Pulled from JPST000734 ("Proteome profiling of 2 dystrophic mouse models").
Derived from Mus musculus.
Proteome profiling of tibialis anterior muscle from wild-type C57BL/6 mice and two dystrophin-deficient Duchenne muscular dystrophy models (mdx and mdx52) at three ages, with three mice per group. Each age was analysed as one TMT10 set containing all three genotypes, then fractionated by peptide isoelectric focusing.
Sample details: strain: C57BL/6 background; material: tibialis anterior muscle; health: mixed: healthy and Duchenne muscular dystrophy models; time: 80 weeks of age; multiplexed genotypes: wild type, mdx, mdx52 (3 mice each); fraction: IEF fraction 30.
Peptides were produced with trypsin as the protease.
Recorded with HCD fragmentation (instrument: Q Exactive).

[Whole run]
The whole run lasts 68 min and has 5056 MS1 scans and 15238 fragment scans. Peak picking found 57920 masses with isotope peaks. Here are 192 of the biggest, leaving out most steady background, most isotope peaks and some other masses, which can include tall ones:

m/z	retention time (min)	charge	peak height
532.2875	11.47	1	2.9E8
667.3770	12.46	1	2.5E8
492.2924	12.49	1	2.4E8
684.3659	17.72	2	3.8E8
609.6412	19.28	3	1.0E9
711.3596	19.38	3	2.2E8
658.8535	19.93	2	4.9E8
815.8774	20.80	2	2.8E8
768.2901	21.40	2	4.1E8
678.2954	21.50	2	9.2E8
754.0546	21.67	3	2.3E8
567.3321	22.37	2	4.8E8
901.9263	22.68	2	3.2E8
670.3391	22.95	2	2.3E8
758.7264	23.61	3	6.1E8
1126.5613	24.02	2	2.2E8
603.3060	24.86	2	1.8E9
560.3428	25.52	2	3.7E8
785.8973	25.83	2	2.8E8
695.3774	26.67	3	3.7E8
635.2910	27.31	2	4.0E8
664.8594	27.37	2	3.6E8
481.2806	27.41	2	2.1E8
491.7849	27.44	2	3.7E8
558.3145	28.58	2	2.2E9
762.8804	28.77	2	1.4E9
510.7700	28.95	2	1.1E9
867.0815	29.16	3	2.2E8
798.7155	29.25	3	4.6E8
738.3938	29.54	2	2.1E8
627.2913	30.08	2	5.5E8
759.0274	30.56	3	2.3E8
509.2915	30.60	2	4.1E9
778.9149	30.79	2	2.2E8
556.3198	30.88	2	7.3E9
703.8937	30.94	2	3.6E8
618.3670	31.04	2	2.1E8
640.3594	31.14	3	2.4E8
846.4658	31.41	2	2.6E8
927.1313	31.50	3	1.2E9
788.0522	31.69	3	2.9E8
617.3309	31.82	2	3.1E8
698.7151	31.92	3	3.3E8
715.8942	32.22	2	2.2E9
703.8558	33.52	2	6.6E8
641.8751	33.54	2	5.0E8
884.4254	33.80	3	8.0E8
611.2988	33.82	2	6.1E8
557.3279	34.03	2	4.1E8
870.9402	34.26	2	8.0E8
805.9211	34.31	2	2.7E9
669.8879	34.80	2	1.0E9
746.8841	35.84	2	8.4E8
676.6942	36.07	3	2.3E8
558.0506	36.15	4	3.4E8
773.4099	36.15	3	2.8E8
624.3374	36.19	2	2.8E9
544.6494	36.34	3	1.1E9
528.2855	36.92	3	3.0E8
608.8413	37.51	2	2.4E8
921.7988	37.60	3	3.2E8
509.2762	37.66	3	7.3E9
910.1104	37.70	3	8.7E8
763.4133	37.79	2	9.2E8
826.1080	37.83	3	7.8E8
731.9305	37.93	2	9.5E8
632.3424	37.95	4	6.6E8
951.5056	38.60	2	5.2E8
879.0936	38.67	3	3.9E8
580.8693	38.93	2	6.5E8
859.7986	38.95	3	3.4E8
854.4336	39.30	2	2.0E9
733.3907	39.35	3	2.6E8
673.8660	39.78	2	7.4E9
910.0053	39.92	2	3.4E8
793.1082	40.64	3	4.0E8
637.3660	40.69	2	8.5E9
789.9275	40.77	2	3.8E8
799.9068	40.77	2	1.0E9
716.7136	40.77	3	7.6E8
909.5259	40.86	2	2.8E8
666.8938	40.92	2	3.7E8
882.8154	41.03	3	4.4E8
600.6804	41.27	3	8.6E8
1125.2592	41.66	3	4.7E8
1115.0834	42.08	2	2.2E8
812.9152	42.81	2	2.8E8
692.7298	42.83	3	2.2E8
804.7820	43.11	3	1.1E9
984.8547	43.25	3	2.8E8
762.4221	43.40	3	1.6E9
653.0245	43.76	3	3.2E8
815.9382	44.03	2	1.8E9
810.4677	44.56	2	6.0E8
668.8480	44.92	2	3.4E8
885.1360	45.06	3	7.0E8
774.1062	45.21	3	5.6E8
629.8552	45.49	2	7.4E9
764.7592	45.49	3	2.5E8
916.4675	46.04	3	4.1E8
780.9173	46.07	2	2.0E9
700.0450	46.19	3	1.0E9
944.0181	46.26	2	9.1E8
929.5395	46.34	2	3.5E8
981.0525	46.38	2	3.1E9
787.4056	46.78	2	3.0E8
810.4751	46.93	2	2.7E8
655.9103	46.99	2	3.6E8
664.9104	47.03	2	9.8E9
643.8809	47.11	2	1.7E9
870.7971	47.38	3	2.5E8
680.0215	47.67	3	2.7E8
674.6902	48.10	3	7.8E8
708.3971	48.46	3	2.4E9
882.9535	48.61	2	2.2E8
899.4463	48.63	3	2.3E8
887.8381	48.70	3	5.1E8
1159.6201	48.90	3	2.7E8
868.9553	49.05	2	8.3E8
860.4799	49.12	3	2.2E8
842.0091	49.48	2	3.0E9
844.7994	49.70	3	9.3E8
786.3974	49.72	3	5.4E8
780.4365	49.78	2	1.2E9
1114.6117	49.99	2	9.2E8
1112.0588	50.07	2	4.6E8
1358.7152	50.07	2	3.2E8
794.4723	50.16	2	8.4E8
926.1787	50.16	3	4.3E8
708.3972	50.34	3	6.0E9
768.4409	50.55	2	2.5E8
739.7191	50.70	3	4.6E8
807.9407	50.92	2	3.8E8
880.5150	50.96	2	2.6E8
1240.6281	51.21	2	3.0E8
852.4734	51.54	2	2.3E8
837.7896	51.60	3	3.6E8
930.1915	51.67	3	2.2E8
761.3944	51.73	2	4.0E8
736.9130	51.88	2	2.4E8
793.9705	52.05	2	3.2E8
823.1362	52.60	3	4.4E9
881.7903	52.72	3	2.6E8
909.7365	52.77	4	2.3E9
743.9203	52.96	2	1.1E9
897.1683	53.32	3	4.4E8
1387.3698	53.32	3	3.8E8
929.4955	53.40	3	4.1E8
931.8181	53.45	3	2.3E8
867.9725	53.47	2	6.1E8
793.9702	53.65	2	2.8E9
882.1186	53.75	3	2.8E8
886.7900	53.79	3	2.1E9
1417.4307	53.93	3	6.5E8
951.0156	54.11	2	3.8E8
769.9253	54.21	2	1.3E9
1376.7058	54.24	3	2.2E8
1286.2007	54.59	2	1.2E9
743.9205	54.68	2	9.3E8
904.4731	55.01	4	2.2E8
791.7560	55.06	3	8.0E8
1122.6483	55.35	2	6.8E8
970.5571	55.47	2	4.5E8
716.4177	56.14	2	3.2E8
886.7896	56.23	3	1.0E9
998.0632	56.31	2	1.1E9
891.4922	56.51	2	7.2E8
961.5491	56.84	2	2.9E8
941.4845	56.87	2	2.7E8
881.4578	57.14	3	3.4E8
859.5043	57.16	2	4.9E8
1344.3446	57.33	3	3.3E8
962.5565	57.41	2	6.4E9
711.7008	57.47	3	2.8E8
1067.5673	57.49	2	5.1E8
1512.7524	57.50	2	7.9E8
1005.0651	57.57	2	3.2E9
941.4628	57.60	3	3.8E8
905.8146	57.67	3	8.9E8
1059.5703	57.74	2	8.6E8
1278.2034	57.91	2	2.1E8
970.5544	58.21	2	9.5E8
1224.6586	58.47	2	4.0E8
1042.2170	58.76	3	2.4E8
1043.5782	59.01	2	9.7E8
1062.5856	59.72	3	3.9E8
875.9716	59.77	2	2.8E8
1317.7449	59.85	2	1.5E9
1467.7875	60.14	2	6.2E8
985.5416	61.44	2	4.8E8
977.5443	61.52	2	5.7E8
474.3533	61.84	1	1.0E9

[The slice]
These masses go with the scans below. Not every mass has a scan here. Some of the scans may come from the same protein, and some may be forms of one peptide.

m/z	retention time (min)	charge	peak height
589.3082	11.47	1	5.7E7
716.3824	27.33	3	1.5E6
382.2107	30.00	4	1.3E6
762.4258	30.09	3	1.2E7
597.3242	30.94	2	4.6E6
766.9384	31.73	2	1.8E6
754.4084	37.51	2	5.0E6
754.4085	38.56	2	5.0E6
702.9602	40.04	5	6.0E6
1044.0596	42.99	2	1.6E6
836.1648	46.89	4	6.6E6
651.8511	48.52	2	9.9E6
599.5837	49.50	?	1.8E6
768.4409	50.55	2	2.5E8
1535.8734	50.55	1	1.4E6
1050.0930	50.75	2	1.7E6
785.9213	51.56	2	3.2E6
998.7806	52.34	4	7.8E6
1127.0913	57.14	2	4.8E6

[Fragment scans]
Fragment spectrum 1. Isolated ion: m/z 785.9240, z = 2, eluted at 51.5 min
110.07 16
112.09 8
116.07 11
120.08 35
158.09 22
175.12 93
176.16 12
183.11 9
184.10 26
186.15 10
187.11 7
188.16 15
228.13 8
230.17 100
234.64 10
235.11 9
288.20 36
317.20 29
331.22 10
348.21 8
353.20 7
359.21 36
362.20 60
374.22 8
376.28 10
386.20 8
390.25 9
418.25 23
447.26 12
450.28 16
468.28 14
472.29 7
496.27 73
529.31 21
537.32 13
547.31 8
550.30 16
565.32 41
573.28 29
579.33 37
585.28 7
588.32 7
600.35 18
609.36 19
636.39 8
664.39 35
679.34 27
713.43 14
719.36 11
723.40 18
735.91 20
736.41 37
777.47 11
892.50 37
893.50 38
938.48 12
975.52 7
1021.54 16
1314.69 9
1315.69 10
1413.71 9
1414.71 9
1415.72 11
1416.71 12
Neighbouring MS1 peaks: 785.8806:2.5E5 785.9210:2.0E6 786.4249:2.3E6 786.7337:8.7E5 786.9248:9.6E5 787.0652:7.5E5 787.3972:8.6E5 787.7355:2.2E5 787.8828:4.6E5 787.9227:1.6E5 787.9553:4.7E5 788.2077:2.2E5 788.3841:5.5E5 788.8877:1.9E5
Candidate: [TMT6plex]-STFVLDEFK[Succinyl]R
Chance of being right: 90%
Fragment annotation: 112.09 [imm(R-17)], 120.08 [imm(F)], 158.09 [y1-17], 175.12 [y1], 230.17 [intact tag], 317.20 [b1], 386.20 [y2-17], 390.25 [a2], 418.25 [b2], 537.32 [a3], 547.31 [b3-18], 550.30 [y3], 565.32 [b3], 636.39 [a4], 664.39 [b4], 679.34 [y4], 777.47 [b5], 892.50 [b6], 893.50 [b6 13C], 1021.54 [b7]

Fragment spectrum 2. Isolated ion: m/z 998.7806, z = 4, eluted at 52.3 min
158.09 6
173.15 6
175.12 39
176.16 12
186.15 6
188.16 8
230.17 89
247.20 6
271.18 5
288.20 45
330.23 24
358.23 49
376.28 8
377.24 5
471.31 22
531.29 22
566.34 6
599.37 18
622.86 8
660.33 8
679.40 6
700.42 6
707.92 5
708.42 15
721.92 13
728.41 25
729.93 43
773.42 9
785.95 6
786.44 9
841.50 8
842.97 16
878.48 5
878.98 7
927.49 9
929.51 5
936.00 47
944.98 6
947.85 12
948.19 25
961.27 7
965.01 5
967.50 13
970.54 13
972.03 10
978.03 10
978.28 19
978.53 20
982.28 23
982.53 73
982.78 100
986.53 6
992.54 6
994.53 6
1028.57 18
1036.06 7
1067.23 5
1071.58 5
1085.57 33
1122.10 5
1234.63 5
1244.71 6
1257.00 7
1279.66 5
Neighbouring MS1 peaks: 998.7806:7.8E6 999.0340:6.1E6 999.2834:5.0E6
Candidate: [TMT6plex]-QLQELEDK[TMT6plex]QNADISAM[Oxidation]Q[Deamidated]DTINK[TMT6plex]LENELR isolated at M+1
Chance of being right: 55%
Also possible: [TMT6plex]-QLQELEDK[TMT6plex]QNADISAM[Oxidation]QDTINK[TMT6plex]LENELR isolated at M+2, probability 35%
Fragment annotation, assuming the first: 158.09 [y1-17], 175.12 [y1], 230.17 [intact tag], 271.18 [y2-17], 288.20 [y2], 330.23 [a1], 358.23 [b1], 471.31 [b2], 531.29 [y4], 599.37 [b3], 622.86 [y8^2], 660.33 [y5], 679.40 [y9^2], 700.42 [a4], 721.92 [b8^2], 728.41 [b4], 729.93 [y10^2], 773.42 [y6], 785.95 [b9^2], 841.50 [b5], 842.97 [b10^2], 878.48 [b11^2], 878.98 [b11^2 13C], 927.49 [b12-17^2], 936.00 [b12^2], 970.54 [b6], 982.53 [p-64^4], 982.78 [p-64^4 13C], 992.54 [b13^2], 1036.06 [b14^2], 1071.58 [b15^2], 1085.57 [b7], 1244.71 [y8]

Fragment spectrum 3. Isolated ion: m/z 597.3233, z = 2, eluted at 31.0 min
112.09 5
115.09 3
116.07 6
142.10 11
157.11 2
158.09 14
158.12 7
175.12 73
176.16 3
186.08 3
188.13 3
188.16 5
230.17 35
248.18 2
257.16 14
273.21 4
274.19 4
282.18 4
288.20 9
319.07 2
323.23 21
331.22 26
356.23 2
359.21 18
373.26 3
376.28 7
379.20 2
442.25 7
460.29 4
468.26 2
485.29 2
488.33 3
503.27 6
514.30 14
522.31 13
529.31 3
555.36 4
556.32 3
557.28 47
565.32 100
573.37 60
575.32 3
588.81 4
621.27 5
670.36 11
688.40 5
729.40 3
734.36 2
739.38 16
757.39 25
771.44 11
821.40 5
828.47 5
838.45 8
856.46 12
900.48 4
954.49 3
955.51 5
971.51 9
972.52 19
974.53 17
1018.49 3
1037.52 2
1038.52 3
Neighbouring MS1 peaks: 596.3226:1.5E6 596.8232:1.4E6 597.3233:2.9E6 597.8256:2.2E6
Candidate: [TMT6plex]-EM[Oxidation]DLSVVR
Chance of being right: 99%
Fragment annotation: 112.09 [imm(R-17)], 157.11 [y1-18], 158.09 [y1-17], 175.12 [y1], 230.17 [intact tag], 257.16 [y2-17], 274.19 [y2], 331.22 [a1], 356.23 [y3-17], 359.21 [b1], 373.26 [y3], 442.25 [b2-64], 460.29 [y4], 555.36 [y5-18], 557.28 [b3-64], 565.32 [p-64^2], 573.37 [y5], 588.81 [p-17^2], 621.27 [b3], 670.36 [b4-64], 688.40 [y6], 734.36 [b4], 757.39 [b5-64], 771.44 [y7-64], 821.40 [b5], 856.46 [b6-64]

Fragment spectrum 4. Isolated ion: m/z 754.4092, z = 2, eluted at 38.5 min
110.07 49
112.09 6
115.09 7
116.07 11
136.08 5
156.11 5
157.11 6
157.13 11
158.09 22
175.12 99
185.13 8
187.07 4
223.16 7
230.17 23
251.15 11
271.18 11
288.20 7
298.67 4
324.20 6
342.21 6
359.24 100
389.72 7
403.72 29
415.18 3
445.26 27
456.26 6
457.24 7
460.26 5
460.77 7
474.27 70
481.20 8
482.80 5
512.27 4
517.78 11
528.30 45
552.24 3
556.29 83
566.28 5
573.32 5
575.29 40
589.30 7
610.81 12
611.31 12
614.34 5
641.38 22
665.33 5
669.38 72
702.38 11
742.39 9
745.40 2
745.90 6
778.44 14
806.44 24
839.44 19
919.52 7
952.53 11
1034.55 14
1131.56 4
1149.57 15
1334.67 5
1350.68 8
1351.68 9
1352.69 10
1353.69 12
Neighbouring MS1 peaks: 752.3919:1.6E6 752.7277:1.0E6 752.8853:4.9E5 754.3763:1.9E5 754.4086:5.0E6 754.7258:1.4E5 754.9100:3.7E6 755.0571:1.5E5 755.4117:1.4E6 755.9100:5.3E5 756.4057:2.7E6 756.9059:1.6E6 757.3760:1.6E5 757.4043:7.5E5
Candidate: [TMT6plex]-D[Dehydrated]TQLHLDDALR
Chance of being right: 75%
Also possible: [TMT6plex]-DT[Dehydrated]QLHLDDALR, probability 10%
Fragment annotation, assuming the first: 110.07 [imm(H)], 112.09 [imm(R-17)], 157.11 [y1-18], 157.13 [AL-28 internal], 158.09 [y1-17], 175.12 [y1], 185.13 [AL internal], 187.07 [DA internal], 223.16 [LH-28 internal], 230.17 [intact tag], 251.15 [LH internal], 271.18 [y2-17], 288.20 [y2], 342.21 [y3-17], 359.24 [y3], 403.72 [b5^2], 415.18 [LDDA internal], 456.26 [y4-18], 457.24 [y4-17], 460.26 [b6^2], 474.27 [y4], 481.20 [HLDD internal], 517.78 [b7^2], 528.30 [a3], 556.29 [b3], 566.28 [b8-18^2], 575.29 [b8^2], 589.30 [y5], 610.81 [b9^2], 611.31 [b9^2 13C], 641.38 [a4], 669.38 [b4], 702.38 [y6], 745.40 [p-18^2], 745.90 [p-17^2], 778.44 [a5], 806.44 [b5], 839.44 [y7], 919.52 [b6], 952.53 [y8], 1034.55 [b7], 1131.56 [b8-18], 1149.57 [b8]

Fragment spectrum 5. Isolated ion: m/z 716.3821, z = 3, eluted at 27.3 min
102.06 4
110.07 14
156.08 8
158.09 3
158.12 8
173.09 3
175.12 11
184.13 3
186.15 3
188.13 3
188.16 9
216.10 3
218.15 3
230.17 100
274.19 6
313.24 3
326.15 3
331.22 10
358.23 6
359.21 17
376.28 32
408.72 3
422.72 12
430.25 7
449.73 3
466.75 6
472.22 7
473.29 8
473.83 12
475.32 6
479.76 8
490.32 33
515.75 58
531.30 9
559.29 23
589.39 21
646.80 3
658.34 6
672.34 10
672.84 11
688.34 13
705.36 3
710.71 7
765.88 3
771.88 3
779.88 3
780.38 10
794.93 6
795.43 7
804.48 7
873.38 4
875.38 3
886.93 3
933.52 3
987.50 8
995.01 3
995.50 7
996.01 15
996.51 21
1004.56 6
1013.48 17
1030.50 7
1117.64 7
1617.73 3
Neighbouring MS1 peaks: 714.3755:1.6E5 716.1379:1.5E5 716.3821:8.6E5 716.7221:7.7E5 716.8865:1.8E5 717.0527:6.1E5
Candidate: [TMT6plex]-EAEERADIAESQVNK[TMT6plex]
Chance of being right: 99%
Fragment annotation: 102.06 [imm(E)], 216.10 [SQ internal], 230.17 [intact tag], 331.22 [a1], 359.21 [b1], 376.28 [y1], 422.72 [b5^2], 430.25 [b2], 449.73 [b6-17^2], 472.22 [ERAD internal], 473.29 [y2-17], 490.32 [y2], 515.75 [b7^2], 531.30 [a3], 559.29 [b3], 589.39 [y3], 672.34 [b10^2], 672.84 [b10^2 13C], 688.34 [b4], 710.71 [p-17^3], 779.88 [b12^2], 794.93 [y12^2], 795.43 [y12^2 13C], 804.48 [y5], 933.52 [y6], 1004.56 [y7], 1013.48 [b7-17], 1030.50 [b7], 1117.64 [y8]

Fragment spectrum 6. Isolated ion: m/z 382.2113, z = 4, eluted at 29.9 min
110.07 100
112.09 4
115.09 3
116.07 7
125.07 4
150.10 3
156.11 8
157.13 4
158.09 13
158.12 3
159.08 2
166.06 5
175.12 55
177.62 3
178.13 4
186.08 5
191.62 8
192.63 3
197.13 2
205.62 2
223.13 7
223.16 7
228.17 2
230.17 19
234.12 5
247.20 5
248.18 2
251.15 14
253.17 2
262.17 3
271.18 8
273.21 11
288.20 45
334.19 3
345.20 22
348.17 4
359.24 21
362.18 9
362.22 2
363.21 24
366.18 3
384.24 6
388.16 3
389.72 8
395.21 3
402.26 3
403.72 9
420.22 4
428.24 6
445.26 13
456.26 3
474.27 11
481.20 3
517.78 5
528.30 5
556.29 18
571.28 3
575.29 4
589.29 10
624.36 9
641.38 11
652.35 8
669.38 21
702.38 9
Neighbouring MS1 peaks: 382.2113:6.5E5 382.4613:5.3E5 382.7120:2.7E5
Candidate: [TMT6plex]-DTQLHLDDALR
Chance of being right: 99%
Fragment annotation: 110.07 [imm(H)], 112.09 [imm(R-17)], 158.09 [y1-17], 175.12 [y1], 223.16 [LH-28 internal], 230.17 [intact tag], 251.15 [LH internal], 271.18 [y2-17], 288.20 [y2], 345.20 [b1], 359.24 [y3], 366.18 [HLD internal], 403.72 [b5-18^2], 420.22 [y7^2], 428.24 [b2-18], 456.26 [y4-18], 474.27 [y4], 481.20 [HLDD internal], 517.78 [b7-18^2], 556.29 [b3-18], 571.28 [y5-18], 575.29 [b8-18^2], 589.29 [y5], 669.38 [b4-18], 702.38 [y6]

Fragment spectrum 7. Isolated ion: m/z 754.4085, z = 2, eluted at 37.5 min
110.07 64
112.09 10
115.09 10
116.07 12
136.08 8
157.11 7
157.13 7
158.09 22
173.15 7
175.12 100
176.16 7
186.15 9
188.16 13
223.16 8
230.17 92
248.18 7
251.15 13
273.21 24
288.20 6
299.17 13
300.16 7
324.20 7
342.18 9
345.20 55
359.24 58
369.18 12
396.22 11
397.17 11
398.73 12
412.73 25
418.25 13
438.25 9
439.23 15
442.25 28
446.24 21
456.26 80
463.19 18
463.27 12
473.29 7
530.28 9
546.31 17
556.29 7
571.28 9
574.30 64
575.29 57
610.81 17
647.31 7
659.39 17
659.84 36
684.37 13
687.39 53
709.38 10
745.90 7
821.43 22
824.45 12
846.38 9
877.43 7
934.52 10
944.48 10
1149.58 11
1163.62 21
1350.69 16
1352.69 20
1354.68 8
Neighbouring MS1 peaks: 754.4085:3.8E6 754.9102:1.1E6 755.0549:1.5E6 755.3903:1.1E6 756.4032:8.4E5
Relative to scan 6, this peptide measures about 18.01 Da lighter. The peaks in common include scan 6's b1, y1, y2 and y3. Shifted by that mass: that scan's y4 to 456.26, y5 to 571.28, y6 to 684.37.
Candidate: [TMT6plex]-DTQLHLDD[Dehydrated]ALR
Chance of being right: 90%
Fragment annotation: 110.07 [imm(H)], 112.09 [imm(R-17)], 157.11 [y1-18], 158.09 [y1-17], 175.12 [y1], 223.16 [LH-28 internal], 230.17 [intact tag], 251.15 [LH internal], 288.20 [y2], 345.20 [b1], 359.24 [y3], 397.17 [LDD[Dehydrated]A internal], 412.73 [b5^2], 418.25 [a2], 438.25 [y4-18], 439.23 [y4-17], 446.24 [b2], 456.26 [y4], 463.19 [HLDD[Dehydrated] internal], 546.31 [a3], 556.29 [b3-18], 571.28 [y5], 574.30 [b3], 575.29 [b8^2], 610.81 [b9^2], 659.39 [a4], 684.37 [y6], 687.39 [b4], 745.90 [p-17^2], 821.43 [y7], 824.45 [b5], 934.52 [y8], 1149.58 [b8], 1163.62 [y10]

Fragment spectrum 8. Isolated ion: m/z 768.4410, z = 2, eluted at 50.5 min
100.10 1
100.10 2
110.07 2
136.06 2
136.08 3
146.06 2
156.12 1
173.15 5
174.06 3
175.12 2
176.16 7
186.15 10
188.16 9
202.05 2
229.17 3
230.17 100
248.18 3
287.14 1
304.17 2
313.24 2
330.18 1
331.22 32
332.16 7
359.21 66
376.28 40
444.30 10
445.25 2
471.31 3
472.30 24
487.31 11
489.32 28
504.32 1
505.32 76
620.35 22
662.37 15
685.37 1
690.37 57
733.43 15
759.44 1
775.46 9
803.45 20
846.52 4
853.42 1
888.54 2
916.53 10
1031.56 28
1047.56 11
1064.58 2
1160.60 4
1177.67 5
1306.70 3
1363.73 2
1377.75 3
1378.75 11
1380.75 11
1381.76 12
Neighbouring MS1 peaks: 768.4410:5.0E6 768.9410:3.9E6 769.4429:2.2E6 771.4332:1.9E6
Candidate: [TMT6plex]-ELW[Dioxidation]IIDEK[TMT6plex]
Chance of being right: 90%
Fragment annotation: 230.17 [intact tag], 304.17 [LW[Dioxidation]-28 internal], 331.22 [a1], 332.16 [LW[Dioxidation] internal], 359.21 [b1], 376.28 [y1], 444.30 [a2], 445.25 [LW[Dioxidation]I internal], 472.30 [b2], 487.31 [y2-18], 505.32 [y2], 620.35 [y3], 662.37 [a3], 690.37 [b3], 733.43 [y4], 759.44 [p-18^2], 775.46 [a4], 803.45 [b4], 846.52 [y5], 888.54 [a5], 916.53 [b5], 1031.56 [b6], 1047.56 [y6-17], 1064.58 [y6], 1160.60 [b7], 1177.67 [y7]

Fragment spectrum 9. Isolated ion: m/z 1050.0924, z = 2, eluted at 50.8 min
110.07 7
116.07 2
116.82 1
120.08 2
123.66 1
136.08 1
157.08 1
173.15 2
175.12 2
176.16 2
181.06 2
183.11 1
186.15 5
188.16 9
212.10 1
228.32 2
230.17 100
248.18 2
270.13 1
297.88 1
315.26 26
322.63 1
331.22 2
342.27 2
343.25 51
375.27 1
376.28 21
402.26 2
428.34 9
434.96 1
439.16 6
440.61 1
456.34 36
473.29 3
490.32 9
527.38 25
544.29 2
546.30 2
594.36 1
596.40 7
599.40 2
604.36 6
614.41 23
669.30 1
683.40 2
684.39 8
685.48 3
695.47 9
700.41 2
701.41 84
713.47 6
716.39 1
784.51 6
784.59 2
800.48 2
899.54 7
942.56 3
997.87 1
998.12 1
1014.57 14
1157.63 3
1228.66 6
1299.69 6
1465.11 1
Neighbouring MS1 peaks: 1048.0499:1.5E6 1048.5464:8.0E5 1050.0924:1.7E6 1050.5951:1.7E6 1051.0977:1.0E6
Candidate: [TMT6plex]-LIASVADDE[Methyl]AAVPNNK[TMT6plex]
Chance of being right: 90%
Fragment annotation: 212.10 [PN internal], 230.17 [intact tag], 315.26 [a1], 343.25 [b1], 376.28 [y1], 428.34 [a2], 456.34 [b2], 473.29 [y2-17], 490.32 [y2], 527.38 [b3], 596.40 [b4-18], 604.36 [y3], 614.41 [b4], 683.40 [y4-18], 684.39 [y4-17], 685.48 [a5], 695.47 [b5-18], 701.41 [y4], 713.47 [b5], 784.51 [b6], 800.48 [y5], 899.54 [b7], 942.56 [y7], 1014.57 [b8], 1157.63 [b9], 1228.66 [b10], 1299.69 [b11]

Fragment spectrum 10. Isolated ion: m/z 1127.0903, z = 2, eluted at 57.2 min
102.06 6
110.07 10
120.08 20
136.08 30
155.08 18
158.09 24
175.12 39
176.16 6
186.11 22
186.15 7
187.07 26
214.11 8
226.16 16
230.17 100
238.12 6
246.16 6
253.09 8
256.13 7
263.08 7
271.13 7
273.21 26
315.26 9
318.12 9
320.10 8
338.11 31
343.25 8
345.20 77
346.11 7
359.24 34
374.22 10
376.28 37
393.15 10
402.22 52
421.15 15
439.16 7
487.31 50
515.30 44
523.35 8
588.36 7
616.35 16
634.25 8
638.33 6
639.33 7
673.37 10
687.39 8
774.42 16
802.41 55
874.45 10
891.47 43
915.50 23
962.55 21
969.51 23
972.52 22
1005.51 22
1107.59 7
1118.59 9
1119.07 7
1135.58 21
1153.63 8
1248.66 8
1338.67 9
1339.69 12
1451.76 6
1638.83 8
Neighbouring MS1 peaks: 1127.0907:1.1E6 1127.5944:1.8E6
Candidate: [TMT6plex]-DGLTGELGYLNPGVFTQSR
Chance of being right: 99%
Fragment annotation: 102.06 [imm(E)], 120.08 [imm(F)], 136.08 [imm(Y)], 155.08 [PG internal], 158.09 [y1-17], 175.12 [y1], 187.07 [GE internal], 230.17 [intact tag], 345.20 [b1], 374.22 [a2], 402.22 [b2], 487.31 [a3], 515.30 [b3], 588.36 [a4], 616.35 [b4], 638.33 [y5], 673.37 [b5], 774.42 [a6], 802.41 [b6], 874.45 [y8-17], 891.47 [y8], 915.50 [b7], 972.52 [b8], 1005.51 [y9], 1107.59 [a9], 1118.59 [y10], 1135.58 [b9], 1248.66 [b10], 1338.67 [y12], 1451.76 [y13]

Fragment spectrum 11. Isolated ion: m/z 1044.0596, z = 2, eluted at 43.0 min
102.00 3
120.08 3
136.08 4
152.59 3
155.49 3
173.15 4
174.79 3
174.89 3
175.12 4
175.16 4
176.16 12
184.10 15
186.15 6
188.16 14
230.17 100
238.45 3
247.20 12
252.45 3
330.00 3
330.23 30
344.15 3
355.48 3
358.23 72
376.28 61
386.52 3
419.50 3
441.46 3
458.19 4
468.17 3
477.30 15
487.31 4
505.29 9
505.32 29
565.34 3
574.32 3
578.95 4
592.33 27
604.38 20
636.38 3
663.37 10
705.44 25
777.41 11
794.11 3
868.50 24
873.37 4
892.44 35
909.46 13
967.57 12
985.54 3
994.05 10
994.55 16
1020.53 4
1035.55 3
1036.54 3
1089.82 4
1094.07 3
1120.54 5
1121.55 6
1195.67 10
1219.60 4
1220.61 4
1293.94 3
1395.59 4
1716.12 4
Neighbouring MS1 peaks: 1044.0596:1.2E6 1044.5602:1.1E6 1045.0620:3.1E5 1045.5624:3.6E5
Candidate: [TMT6plex]-QFSANDK[Succinyl]VYTVEK[TMT6plex]
Chance of being right: 90%
Fragment annotation: 120.08 [imm(F)], 136.08 [imm(Y)], 230.17 [intact tag], 330.23 [a1], 344.15 [DK[Succinyl] internal], 358.23 [b1], 376.28 [y1], 458.19 [NDK[Succinyl] internal], 477.30 [a2], 487.31 [y2-18], 505.29 [b2], 505.32 [y2], 574.32 [b3-18], 592.33 [b3], 604.38 [y3], 663.37 [b4], 705.44 [y4], 777.41 [b5], 868.50 [y5], 892.44 [b6], 967.57 [y6], 1035.55 [p-17^2], 1120.54 [b7], 1121.55 [b7 13C], 1195.67 [y7], 1219.60 [b8], 1220.61 [b8 13C]

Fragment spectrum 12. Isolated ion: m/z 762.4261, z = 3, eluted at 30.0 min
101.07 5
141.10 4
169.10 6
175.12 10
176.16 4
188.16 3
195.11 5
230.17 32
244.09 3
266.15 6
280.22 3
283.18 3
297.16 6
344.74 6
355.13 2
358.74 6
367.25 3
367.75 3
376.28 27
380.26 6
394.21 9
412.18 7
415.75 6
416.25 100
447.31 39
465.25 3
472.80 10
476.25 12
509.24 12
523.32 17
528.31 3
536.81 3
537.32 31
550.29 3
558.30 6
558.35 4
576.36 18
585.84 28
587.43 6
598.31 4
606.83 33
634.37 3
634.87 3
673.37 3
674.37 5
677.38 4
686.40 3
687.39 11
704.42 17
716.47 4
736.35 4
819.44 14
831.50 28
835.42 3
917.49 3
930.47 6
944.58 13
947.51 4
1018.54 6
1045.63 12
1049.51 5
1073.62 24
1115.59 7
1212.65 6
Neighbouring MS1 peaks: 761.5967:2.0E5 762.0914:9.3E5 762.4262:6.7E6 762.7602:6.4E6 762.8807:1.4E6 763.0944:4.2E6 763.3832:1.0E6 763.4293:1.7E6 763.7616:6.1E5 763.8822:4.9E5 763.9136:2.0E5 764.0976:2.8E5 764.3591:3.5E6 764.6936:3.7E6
Candidate: [TMT6plex]-K[TMT6plex]EDLEPPAQDQEAK[TMT6plex]
Chance of being right: 99%
Fragment annotation: 101.07 [imm(Q)], 141.10 [PA-28 internal], 169.10 [PA internal], 195.11 [PP internal], 230.17 [intact tag], 244.09 [QD internal], 266.15 [PPA internal], 297.16 [PAQ internal], 358.74 [b2^2], 376.28 [y1], 394.21 [PPAQ internal], 412.18 [PAQD internal], 416.25 [b3^2], 447.31 [y2], 465.25 [y6-18^2], 472.80 [b4^2], 509.24 [PPAQD internal], 528.31 [b5-18^2], 537.32 [b5^2], 558.30 [y8^2], 558.35 [y3-18], 576.36 [y3], 585.84 [b6^2], 587.43 [b1], 598.31 [y9-17^2], 606.83 [y9^2], 634.37 [b7^2], 634.87 [b7^2 13C], 686.40 [y4-18], 687.39 [y4-17], 704.42 [y4], 716.47 [b2], 819.44 [y5], 831.50 [b3], 930.47 [y6-17], 944.58 [b4], 947.51 [y6], 1018.54 [y7], 1045.63 [a5], 1073.62 [b5], 1115.59 [y8], 1212.65 [y9]

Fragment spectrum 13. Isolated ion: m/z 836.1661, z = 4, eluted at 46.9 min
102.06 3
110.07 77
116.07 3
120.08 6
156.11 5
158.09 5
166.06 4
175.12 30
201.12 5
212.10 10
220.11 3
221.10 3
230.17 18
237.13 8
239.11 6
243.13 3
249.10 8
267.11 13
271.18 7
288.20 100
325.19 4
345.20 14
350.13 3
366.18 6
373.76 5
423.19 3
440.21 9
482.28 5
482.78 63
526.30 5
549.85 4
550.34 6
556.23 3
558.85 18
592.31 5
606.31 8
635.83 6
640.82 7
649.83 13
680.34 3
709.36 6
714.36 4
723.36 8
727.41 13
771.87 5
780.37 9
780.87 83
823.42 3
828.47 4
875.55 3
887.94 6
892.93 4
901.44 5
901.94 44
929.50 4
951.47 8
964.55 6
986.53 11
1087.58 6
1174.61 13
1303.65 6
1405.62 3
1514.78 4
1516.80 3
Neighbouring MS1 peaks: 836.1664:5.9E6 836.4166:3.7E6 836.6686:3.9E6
Candidate: [TMT6plex]-DK[TMT6plex]FDSC[Carbamidomethyl]SFDLEVHESTGTTPNIDIR
Chance of being right: 99%
Fragment annotation: 102.06 [imm(E)], 110.07 [imm(H)], 120.08 [imm(F)], 158.09 [y1-17], 175.12 [y1], 212.10 [PN internal], 230.17 [intact tag], 237.13 [VH internal], 239.11 [HE-28 internal], 243.13 [LE internal], 249.10 [HE-18 internal], 267.11 [HE internal], 271.18 [y2-17], 288.20 [y2], 325.19 [PNI internal], 345.20 [b1], 350.13 [FDS internal], 366.18 [EVH internal], 440.21 [PNID internal], 482.78 [b4^2], 526.30 [b5^2], 606.31 [b6^2], 640.82 [b7-18^2], 649.83 [b7^2], 680.34 [b13^3], 714.36 [b8-18^2], 723.36 [b8^2], 727.41 [y6], 771.87 [b9-18^2], 780.87 [b9^2], 828.47 [y7], 892.93 [b11-18^2], 901.94 [b11^2], 929.50 [y8], 951.47 [b12^2], 964.55 [b4], 986.53 [y9], 1087.58 [y10], 1174.61 [y11], 1303.65 [y12]

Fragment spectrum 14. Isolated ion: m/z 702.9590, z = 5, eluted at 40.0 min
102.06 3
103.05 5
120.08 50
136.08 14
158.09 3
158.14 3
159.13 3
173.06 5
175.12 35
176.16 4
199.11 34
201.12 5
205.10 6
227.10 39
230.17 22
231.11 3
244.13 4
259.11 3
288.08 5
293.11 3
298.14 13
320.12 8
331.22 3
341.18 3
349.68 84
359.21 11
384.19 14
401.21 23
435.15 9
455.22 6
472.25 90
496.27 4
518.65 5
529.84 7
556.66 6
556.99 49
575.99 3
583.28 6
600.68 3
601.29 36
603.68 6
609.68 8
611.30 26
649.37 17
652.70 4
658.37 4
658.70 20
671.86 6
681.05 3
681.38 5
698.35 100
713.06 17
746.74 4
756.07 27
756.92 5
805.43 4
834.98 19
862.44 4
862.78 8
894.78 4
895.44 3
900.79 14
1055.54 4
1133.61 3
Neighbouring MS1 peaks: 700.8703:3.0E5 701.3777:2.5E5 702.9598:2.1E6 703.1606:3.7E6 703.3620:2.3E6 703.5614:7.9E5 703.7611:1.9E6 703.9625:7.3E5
Candidate: [TMT6plex]-EHDVK[TMT6plex]K[TMT6plex]EDGTFYEFGDDIPEAPER
Chance of being right: 99%
Fragment annotation: 102.06 [imm(E)], 120.08 [imm(F)], 136.08 [imm(Y)], 158.09 [y1-17], 173.06 [DG internal], 175.12 [y1], 199.11 [PE-28 internal], 205.10 [FG internal], 227.10 [PE internal], 230.17 [intact tag], 288.08 [GDD internal], 293.11 [YE internal], 298.14 [PEA internal], 320.12 [FGD internal], 331.22 [a1], 349.68 [y6^2], 359.21 [b1], 384.19 [y3-17], 401.21 [y3], 435.15 [FGDD internal], 455.22 [y4-17], 472.25 [y4], 496.27 [b2], 518.65 [b7^3], 556.99 [b8^3], 575.99 [b9^3], 583.28 [y5-18], 601.29 [y5], 609.68 [b10^3], 611.30 [b3], 658.70 [b11^3], 698.35 [y6], 713.06 [b12^3], 756.07 [b13^3], 834.98 [b8^2], 862.44 [b16^3], 862.78 [b16^3 13C], 900.79 [b17^3], 1133.61 [b13^2]

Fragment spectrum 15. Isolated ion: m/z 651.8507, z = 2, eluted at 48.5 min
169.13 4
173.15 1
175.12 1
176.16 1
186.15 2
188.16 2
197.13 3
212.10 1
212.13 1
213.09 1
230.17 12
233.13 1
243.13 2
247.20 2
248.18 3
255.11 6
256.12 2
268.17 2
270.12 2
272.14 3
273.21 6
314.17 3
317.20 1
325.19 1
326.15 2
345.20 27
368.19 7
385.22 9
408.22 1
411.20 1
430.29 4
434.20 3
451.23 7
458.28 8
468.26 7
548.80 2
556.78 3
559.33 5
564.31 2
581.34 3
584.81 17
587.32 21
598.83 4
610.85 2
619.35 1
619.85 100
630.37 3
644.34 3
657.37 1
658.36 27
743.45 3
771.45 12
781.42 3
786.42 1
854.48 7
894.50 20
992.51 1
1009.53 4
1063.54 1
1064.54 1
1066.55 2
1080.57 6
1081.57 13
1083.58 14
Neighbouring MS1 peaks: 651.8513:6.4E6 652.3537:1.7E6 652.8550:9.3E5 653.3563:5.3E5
Candidate: [TMT6plex]-DLEALM[Oxidation]LD[Dehydrated]R
Chance of being right: 90%
Fragment annotation: 175.12 [y1], 230.17 [intact tag], 255.11 [y2-17], 272.14 [y2], 314.17 [y5-18^2], 317.20 [a1], 345.20 [b1], 368.19 [y3-17], 385.22 [y3], 430.29 [a2], 458.28 [b2], 468.26 [y4-64], 559.33 [a3], 581.34 [y5-64], 587.32 [b3], 619.85 [p-64^2], 630.37 [a4], 658.36 [b4], 743.45 [a5], 771.45 [b5], 781.42 [y7-64], 854.48 [b6-64], 894.50 [y8-64]

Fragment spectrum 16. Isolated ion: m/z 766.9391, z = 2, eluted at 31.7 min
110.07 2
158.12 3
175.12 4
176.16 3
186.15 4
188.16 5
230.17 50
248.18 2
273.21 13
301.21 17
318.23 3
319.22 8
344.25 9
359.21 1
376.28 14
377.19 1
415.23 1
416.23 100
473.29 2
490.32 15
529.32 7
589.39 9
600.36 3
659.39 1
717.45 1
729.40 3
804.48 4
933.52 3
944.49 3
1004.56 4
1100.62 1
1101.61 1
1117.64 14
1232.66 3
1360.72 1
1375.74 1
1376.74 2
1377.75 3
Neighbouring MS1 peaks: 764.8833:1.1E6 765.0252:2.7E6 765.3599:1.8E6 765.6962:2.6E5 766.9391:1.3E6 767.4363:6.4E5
Compared with scan 5, this peptide measures about 614.26 Da lighter. Recurring here: that scan's y1, y2, y3, y5, y6, y7 and y8. Moved by the same mass: that scan's b7 to 416.23 (b2 here).
Candidate: [TMT6plex]-ADIAESQVNK[TMT6plex]
Chance of being right: 99%
Fragment annotation: 230.17 [intact tag], 273.21 [a1], 301.21 [b1], 376.28 [y1], 416.23 [b2], 473.29 [y2-17], 490.32 [y2], 529.32 [b3], 589.39 [y3], 600.36 [b4], 717.45 [y4], 729.40 [b5], 804.48 [y5], 933.52 [y6], 944.49 [b7], 1004.56 [y7], 1100.62 [y8-17], 1117.64 [y8], 1232.66 [y9]

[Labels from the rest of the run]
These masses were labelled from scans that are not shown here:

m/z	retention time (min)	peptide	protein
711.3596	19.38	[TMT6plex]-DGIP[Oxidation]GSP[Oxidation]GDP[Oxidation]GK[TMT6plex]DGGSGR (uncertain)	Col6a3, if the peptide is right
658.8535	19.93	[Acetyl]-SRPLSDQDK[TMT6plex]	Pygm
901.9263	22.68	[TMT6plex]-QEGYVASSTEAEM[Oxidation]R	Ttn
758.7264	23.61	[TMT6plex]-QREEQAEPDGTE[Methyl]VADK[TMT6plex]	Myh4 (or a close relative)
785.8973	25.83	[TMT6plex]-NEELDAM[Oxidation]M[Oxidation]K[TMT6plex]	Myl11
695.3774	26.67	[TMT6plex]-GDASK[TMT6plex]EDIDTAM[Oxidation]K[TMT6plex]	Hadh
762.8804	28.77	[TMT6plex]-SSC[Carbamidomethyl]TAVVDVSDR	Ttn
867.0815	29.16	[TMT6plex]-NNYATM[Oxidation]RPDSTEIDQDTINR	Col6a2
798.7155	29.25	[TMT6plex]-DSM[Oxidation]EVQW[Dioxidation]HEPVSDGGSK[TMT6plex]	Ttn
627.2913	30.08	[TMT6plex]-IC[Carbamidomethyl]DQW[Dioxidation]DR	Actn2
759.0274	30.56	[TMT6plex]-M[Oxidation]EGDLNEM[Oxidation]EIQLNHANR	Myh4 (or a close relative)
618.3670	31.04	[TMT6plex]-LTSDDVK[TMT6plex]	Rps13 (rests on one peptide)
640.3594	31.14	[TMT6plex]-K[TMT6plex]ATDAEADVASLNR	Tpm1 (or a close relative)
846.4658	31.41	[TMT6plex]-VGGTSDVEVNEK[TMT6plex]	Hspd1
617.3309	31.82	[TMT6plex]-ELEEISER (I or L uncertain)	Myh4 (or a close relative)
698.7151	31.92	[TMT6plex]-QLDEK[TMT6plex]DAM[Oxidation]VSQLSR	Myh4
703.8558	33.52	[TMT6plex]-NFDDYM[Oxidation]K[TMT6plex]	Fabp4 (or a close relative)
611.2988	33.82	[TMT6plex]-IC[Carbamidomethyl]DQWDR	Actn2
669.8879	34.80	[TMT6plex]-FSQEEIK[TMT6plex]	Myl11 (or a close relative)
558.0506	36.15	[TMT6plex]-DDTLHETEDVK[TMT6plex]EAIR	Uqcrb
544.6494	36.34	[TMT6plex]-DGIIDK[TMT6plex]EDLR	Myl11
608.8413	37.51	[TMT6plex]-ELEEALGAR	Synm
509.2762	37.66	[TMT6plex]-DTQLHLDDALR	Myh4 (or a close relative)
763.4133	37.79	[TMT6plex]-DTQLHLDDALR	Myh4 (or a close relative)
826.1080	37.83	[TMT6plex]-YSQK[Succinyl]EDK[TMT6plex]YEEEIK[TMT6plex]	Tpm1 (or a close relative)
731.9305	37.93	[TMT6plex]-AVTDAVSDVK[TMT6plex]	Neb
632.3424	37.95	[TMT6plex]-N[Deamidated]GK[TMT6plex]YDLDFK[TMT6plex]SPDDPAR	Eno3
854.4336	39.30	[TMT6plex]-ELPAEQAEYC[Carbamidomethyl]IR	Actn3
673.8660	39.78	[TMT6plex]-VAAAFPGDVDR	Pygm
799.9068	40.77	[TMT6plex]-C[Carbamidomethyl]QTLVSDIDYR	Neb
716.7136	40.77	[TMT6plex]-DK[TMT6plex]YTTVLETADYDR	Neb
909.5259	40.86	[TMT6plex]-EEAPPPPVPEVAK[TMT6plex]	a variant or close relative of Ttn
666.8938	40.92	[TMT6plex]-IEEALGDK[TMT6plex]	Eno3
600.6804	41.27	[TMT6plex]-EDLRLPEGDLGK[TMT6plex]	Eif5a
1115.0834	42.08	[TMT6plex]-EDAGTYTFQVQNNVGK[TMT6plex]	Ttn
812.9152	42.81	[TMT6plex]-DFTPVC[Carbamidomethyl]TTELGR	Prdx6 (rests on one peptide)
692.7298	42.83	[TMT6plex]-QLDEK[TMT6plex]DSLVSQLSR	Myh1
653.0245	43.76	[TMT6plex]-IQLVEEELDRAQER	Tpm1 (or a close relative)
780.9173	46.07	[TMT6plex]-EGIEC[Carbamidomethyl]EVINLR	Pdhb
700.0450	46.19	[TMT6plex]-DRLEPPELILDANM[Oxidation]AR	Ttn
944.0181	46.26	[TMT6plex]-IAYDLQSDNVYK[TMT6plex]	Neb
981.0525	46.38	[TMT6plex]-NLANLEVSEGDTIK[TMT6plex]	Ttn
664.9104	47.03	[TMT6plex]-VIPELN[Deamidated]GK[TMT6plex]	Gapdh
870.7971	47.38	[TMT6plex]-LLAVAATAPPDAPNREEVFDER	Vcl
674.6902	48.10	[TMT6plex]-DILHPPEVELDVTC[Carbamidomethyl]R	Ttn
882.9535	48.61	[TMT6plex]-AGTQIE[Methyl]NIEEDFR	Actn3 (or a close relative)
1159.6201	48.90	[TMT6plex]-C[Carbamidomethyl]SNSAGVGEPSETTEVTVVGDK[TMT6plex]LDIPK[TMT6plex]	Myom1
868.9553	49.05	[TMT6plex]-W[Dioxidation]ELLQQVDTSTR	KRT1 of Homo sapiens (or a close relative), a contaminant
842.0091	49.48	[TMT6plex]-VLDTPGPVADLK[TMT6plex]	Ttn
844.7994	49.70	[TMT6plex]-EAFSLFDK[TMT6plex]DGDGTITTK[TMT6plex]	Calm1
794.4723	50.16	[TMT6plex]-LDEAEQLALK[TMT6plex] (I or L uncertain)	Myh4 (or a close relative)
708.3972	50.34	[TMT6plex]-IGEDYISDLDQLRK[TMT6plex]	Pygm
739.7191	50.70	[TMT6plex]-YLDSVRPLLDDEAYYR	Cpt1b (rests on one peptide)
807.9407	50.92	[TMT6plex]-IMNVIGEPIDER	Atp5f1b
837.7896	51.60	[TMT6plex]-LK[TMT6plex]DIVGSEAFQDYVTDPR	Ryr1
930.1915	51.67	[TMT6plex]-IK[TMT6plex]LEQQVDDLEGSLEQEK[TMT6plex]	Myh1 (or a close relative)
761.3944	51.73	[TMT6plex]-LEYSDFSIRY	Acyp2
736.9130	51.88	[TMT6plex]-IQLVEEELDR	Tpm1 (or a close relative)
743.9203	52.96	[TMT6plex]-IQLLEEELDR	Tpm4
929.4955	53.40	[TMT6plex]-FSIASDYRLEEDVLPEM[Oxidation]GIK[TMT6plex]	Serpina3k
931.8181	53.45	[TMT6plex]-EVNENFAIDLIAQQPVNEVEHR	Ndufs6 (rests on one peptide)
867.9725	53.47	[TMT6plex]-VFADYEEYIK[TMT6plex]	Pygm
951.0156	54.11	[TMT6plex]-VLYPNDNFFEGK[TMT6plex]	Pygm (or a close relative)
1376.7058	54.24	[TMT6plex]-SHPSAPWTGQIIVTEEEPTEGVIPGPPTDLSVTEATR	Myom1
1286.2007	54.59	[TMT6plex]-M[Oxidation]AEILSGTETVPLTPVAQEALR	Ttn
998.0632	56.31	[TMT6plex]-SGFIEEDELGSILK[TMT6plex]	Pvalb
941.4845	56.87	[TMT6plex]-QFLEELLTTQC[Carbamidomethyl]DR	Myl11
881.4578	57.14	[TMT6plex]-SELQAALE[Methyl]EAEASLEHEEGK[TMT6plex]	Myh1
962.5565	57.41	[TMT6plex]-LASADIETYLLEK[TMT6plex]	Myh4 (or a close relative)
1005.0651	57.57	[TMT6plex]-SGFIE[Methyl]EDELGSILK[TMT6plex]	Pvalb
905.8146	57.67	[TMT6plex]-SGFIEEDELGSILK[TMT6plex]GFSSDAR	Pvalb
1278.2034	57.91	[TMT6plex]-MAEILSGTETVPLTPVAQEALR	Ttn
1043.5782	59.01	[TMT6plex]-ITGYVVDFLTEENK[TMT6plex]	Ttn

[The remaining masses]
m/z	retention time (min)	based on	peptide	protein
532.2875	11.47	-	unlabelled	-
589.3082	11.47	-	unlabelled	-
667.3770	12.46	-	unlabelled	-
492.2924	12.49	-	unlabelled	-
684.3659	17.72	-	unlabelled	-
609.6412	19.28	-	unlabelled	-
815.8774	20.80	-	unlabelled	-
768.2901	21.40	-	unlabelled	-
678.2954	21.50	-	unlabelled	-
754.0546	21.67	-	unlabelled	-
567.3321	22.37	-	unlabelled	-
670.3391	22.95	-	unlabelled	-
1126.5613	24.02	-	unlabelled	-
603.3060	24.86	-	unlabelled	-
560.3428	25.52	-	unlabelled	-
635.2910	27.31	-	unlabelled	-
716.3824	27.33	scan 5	[TMT6plex]-EAEERADIAESQVNK[TMT6plex]	Myh4 (or a close relative)
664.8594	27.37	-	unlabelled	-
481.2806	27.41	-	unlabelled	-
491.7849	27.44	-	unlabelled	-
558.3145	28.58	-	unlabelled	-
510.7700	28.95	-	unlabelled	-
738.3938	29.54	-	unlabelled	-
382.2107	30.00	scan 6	[TMT6plex]-DTQLHLDDALR	Myh4 (or a close relative)
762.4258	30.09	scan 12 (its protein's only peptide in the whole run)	[TMT6plex]-K[TMT6plex]EDLEPPAQDQEAK[TMT6plex]	Sncg (rests on one peptide)
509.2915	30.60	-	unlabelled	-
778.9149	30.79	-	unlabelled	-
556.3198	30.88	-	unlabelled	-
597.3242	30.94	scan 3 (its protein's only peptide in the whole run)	[TMT6plex]-EM[Oxidation]DLSVVR	Nfkb1 (rests on one peptide)
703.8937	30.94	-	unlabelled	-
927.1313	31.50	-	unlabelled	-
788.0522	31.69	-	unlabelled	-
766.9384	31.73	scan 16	[TMT6plex]-ADIAESQVNK[TMT6plex]	Myh4 (or a close relative)
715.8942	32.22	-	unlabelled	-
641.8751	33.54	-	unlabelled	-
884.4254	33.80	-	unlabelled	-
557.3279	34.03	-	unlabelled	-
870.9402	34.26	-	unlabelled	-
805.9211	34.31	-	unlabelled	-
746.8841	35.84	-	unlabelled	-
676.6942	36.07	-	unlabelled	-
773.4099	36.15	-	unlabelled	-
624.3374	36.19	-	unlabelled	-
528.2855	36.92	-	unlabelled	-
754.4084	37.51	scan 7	[TMT6plex]-DTQLHLDD[Dehydrated]ALR	Myh4 (or a close relative)
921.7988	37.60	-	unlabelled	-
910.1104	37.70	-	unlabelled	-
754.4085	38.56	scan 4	[TMT6plex]-D[Dehydrated]TQLHLDDALR (site uncertain)	Myh4 (or a close relative)
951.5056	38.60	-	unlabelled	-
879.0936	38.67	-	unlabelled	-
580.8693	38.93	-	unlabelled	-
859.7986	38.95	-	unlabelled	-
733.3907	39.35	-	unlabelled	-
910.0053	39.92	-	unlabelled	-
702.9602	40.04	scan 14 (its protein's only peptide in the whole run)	[TMT6plex]-EHDVK[TMT6plex]K[TMT6plex]EDGTFYEFGDDIPEAPER	Nars1 (rests on one peptide)
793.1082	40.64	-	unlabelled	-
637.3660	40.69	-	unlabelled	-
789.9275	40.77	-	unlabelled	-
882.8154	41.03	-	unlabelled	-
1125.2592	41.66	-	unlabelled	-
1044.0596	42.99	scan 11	[TMT6plex]-QFSANDK[Succinyl]VYTVEK[TMT6plex]	Pgm1
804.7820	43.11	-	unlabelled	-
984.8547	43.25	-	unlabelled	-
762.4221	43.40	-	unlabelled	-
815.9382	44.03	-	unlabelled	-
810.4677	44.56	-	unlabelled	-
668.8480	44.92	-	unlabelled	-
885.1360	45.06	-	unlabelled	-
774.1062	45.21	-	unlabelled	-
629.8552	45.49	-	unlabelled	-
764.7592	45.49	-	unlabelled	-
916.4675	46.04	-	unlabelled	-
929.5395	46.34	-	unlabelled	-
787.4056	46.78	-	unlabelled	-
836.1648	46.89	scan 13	[TMT6plex]-DK[TMT6plex]FDSC[Carbamidomethyl]SFDLEVHESTGTTPNIDIR	Mybpc1
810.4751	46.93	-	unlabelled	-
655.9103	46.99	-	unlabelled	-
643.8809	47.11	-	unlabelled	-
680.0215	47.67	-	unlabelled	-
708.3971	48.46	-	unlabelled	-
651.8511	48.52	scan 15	[TMT6plex]-DLEALM[Oxidation]LD[Dehydrated]R	Pgm1
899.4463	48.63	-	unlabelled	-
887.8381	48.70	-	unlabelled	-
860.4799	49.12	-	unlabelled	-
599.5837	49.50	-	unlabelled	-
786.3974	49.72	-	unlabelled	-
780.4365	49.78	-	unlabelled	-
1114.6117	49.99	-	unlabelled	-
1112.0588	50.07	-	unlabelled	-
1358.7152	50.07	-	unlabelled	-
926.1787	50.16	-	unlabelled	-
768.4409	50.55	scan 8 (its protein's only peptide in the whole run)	[TMT6plex]-ELW[Dioxidation]IIDEK[TMT6plex]	Etfdh (rests on one peptide)
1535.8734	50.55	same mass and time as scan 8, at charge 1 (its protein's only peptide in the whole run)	[TMT6plex]-ELW[Dioxidation]IIDEK[TMT6plex]	Etfdh (rests on one peptide)
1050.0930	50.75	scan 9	[TMT6plex]-LIASVADDE[Methyl]AAVPNNK[TMT6plex]	Ldhb
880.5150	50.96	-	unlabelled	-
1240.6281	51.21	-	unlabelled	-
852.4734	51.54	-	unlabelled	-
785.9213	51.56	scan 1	[TMT6plex]-STFVLDEFK[Succinyl]R	Eef1g
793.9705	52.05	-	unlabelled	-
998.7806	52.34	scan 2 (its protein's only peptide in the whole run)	[TMT6plex]-QLQELEDK[TMT6plex]QNADISAM[Oxidation]Q[Deamidated]DTINK[TMT6plex]LENELR isolated at M+1 (uncertain)	Nefl (rests on one peptide)
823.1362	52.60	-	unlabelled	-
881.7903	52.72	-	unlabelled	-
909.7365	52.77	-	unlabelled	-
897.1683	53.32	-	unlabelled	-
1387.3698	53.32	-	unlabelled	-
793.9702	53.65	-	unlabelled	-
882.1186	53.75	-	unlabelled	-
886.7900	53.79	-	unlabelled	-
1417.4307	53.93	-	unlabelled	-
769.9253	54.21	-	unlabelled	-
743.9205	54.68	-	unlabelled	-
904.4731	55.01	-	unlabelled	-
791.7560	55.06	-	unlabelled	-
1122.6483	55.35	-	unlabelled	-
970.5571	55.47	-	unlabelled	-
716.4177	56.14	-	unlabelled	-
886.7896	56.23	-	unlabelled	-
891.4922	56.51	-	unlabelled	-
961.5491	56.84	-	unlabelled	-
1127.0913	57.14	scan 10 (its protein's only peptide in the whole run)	[TMT6plex]-DGLTGELGYLNPGVFTQSR	Ggcx (rests on one peptide)
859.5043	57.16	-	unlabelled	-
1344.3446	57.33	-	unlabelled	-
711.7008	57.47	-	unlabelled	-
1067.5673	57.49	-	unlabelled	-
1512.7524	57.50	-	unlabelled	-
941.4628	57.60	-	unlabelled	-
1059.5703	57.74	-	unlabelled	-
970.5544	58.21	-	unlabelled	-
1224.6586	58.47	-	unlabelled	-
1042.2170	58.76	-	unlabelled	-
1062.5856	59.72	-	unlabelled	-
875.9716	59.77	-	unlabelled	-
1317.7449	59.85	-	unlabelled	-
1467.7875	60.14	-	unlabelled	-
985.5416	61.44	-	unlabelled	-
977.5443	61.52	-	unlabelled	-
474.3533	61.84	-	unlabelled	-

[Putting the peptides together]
- Scans 4, 5, 6, 7 and 16: 3 peptides of Myosin-4 (Myh4, Q5SX39). These scans cover residues 1656-1666 and 1909-1923 of its 1939 residues. Each could also come from a close relative.
- Scans 11 and 15: 2 peptides of Phosphoglucomutase-1 (Pgm1, Q9D0F9). These scans cover residues 444-452 and 458-470 of its 562 residues.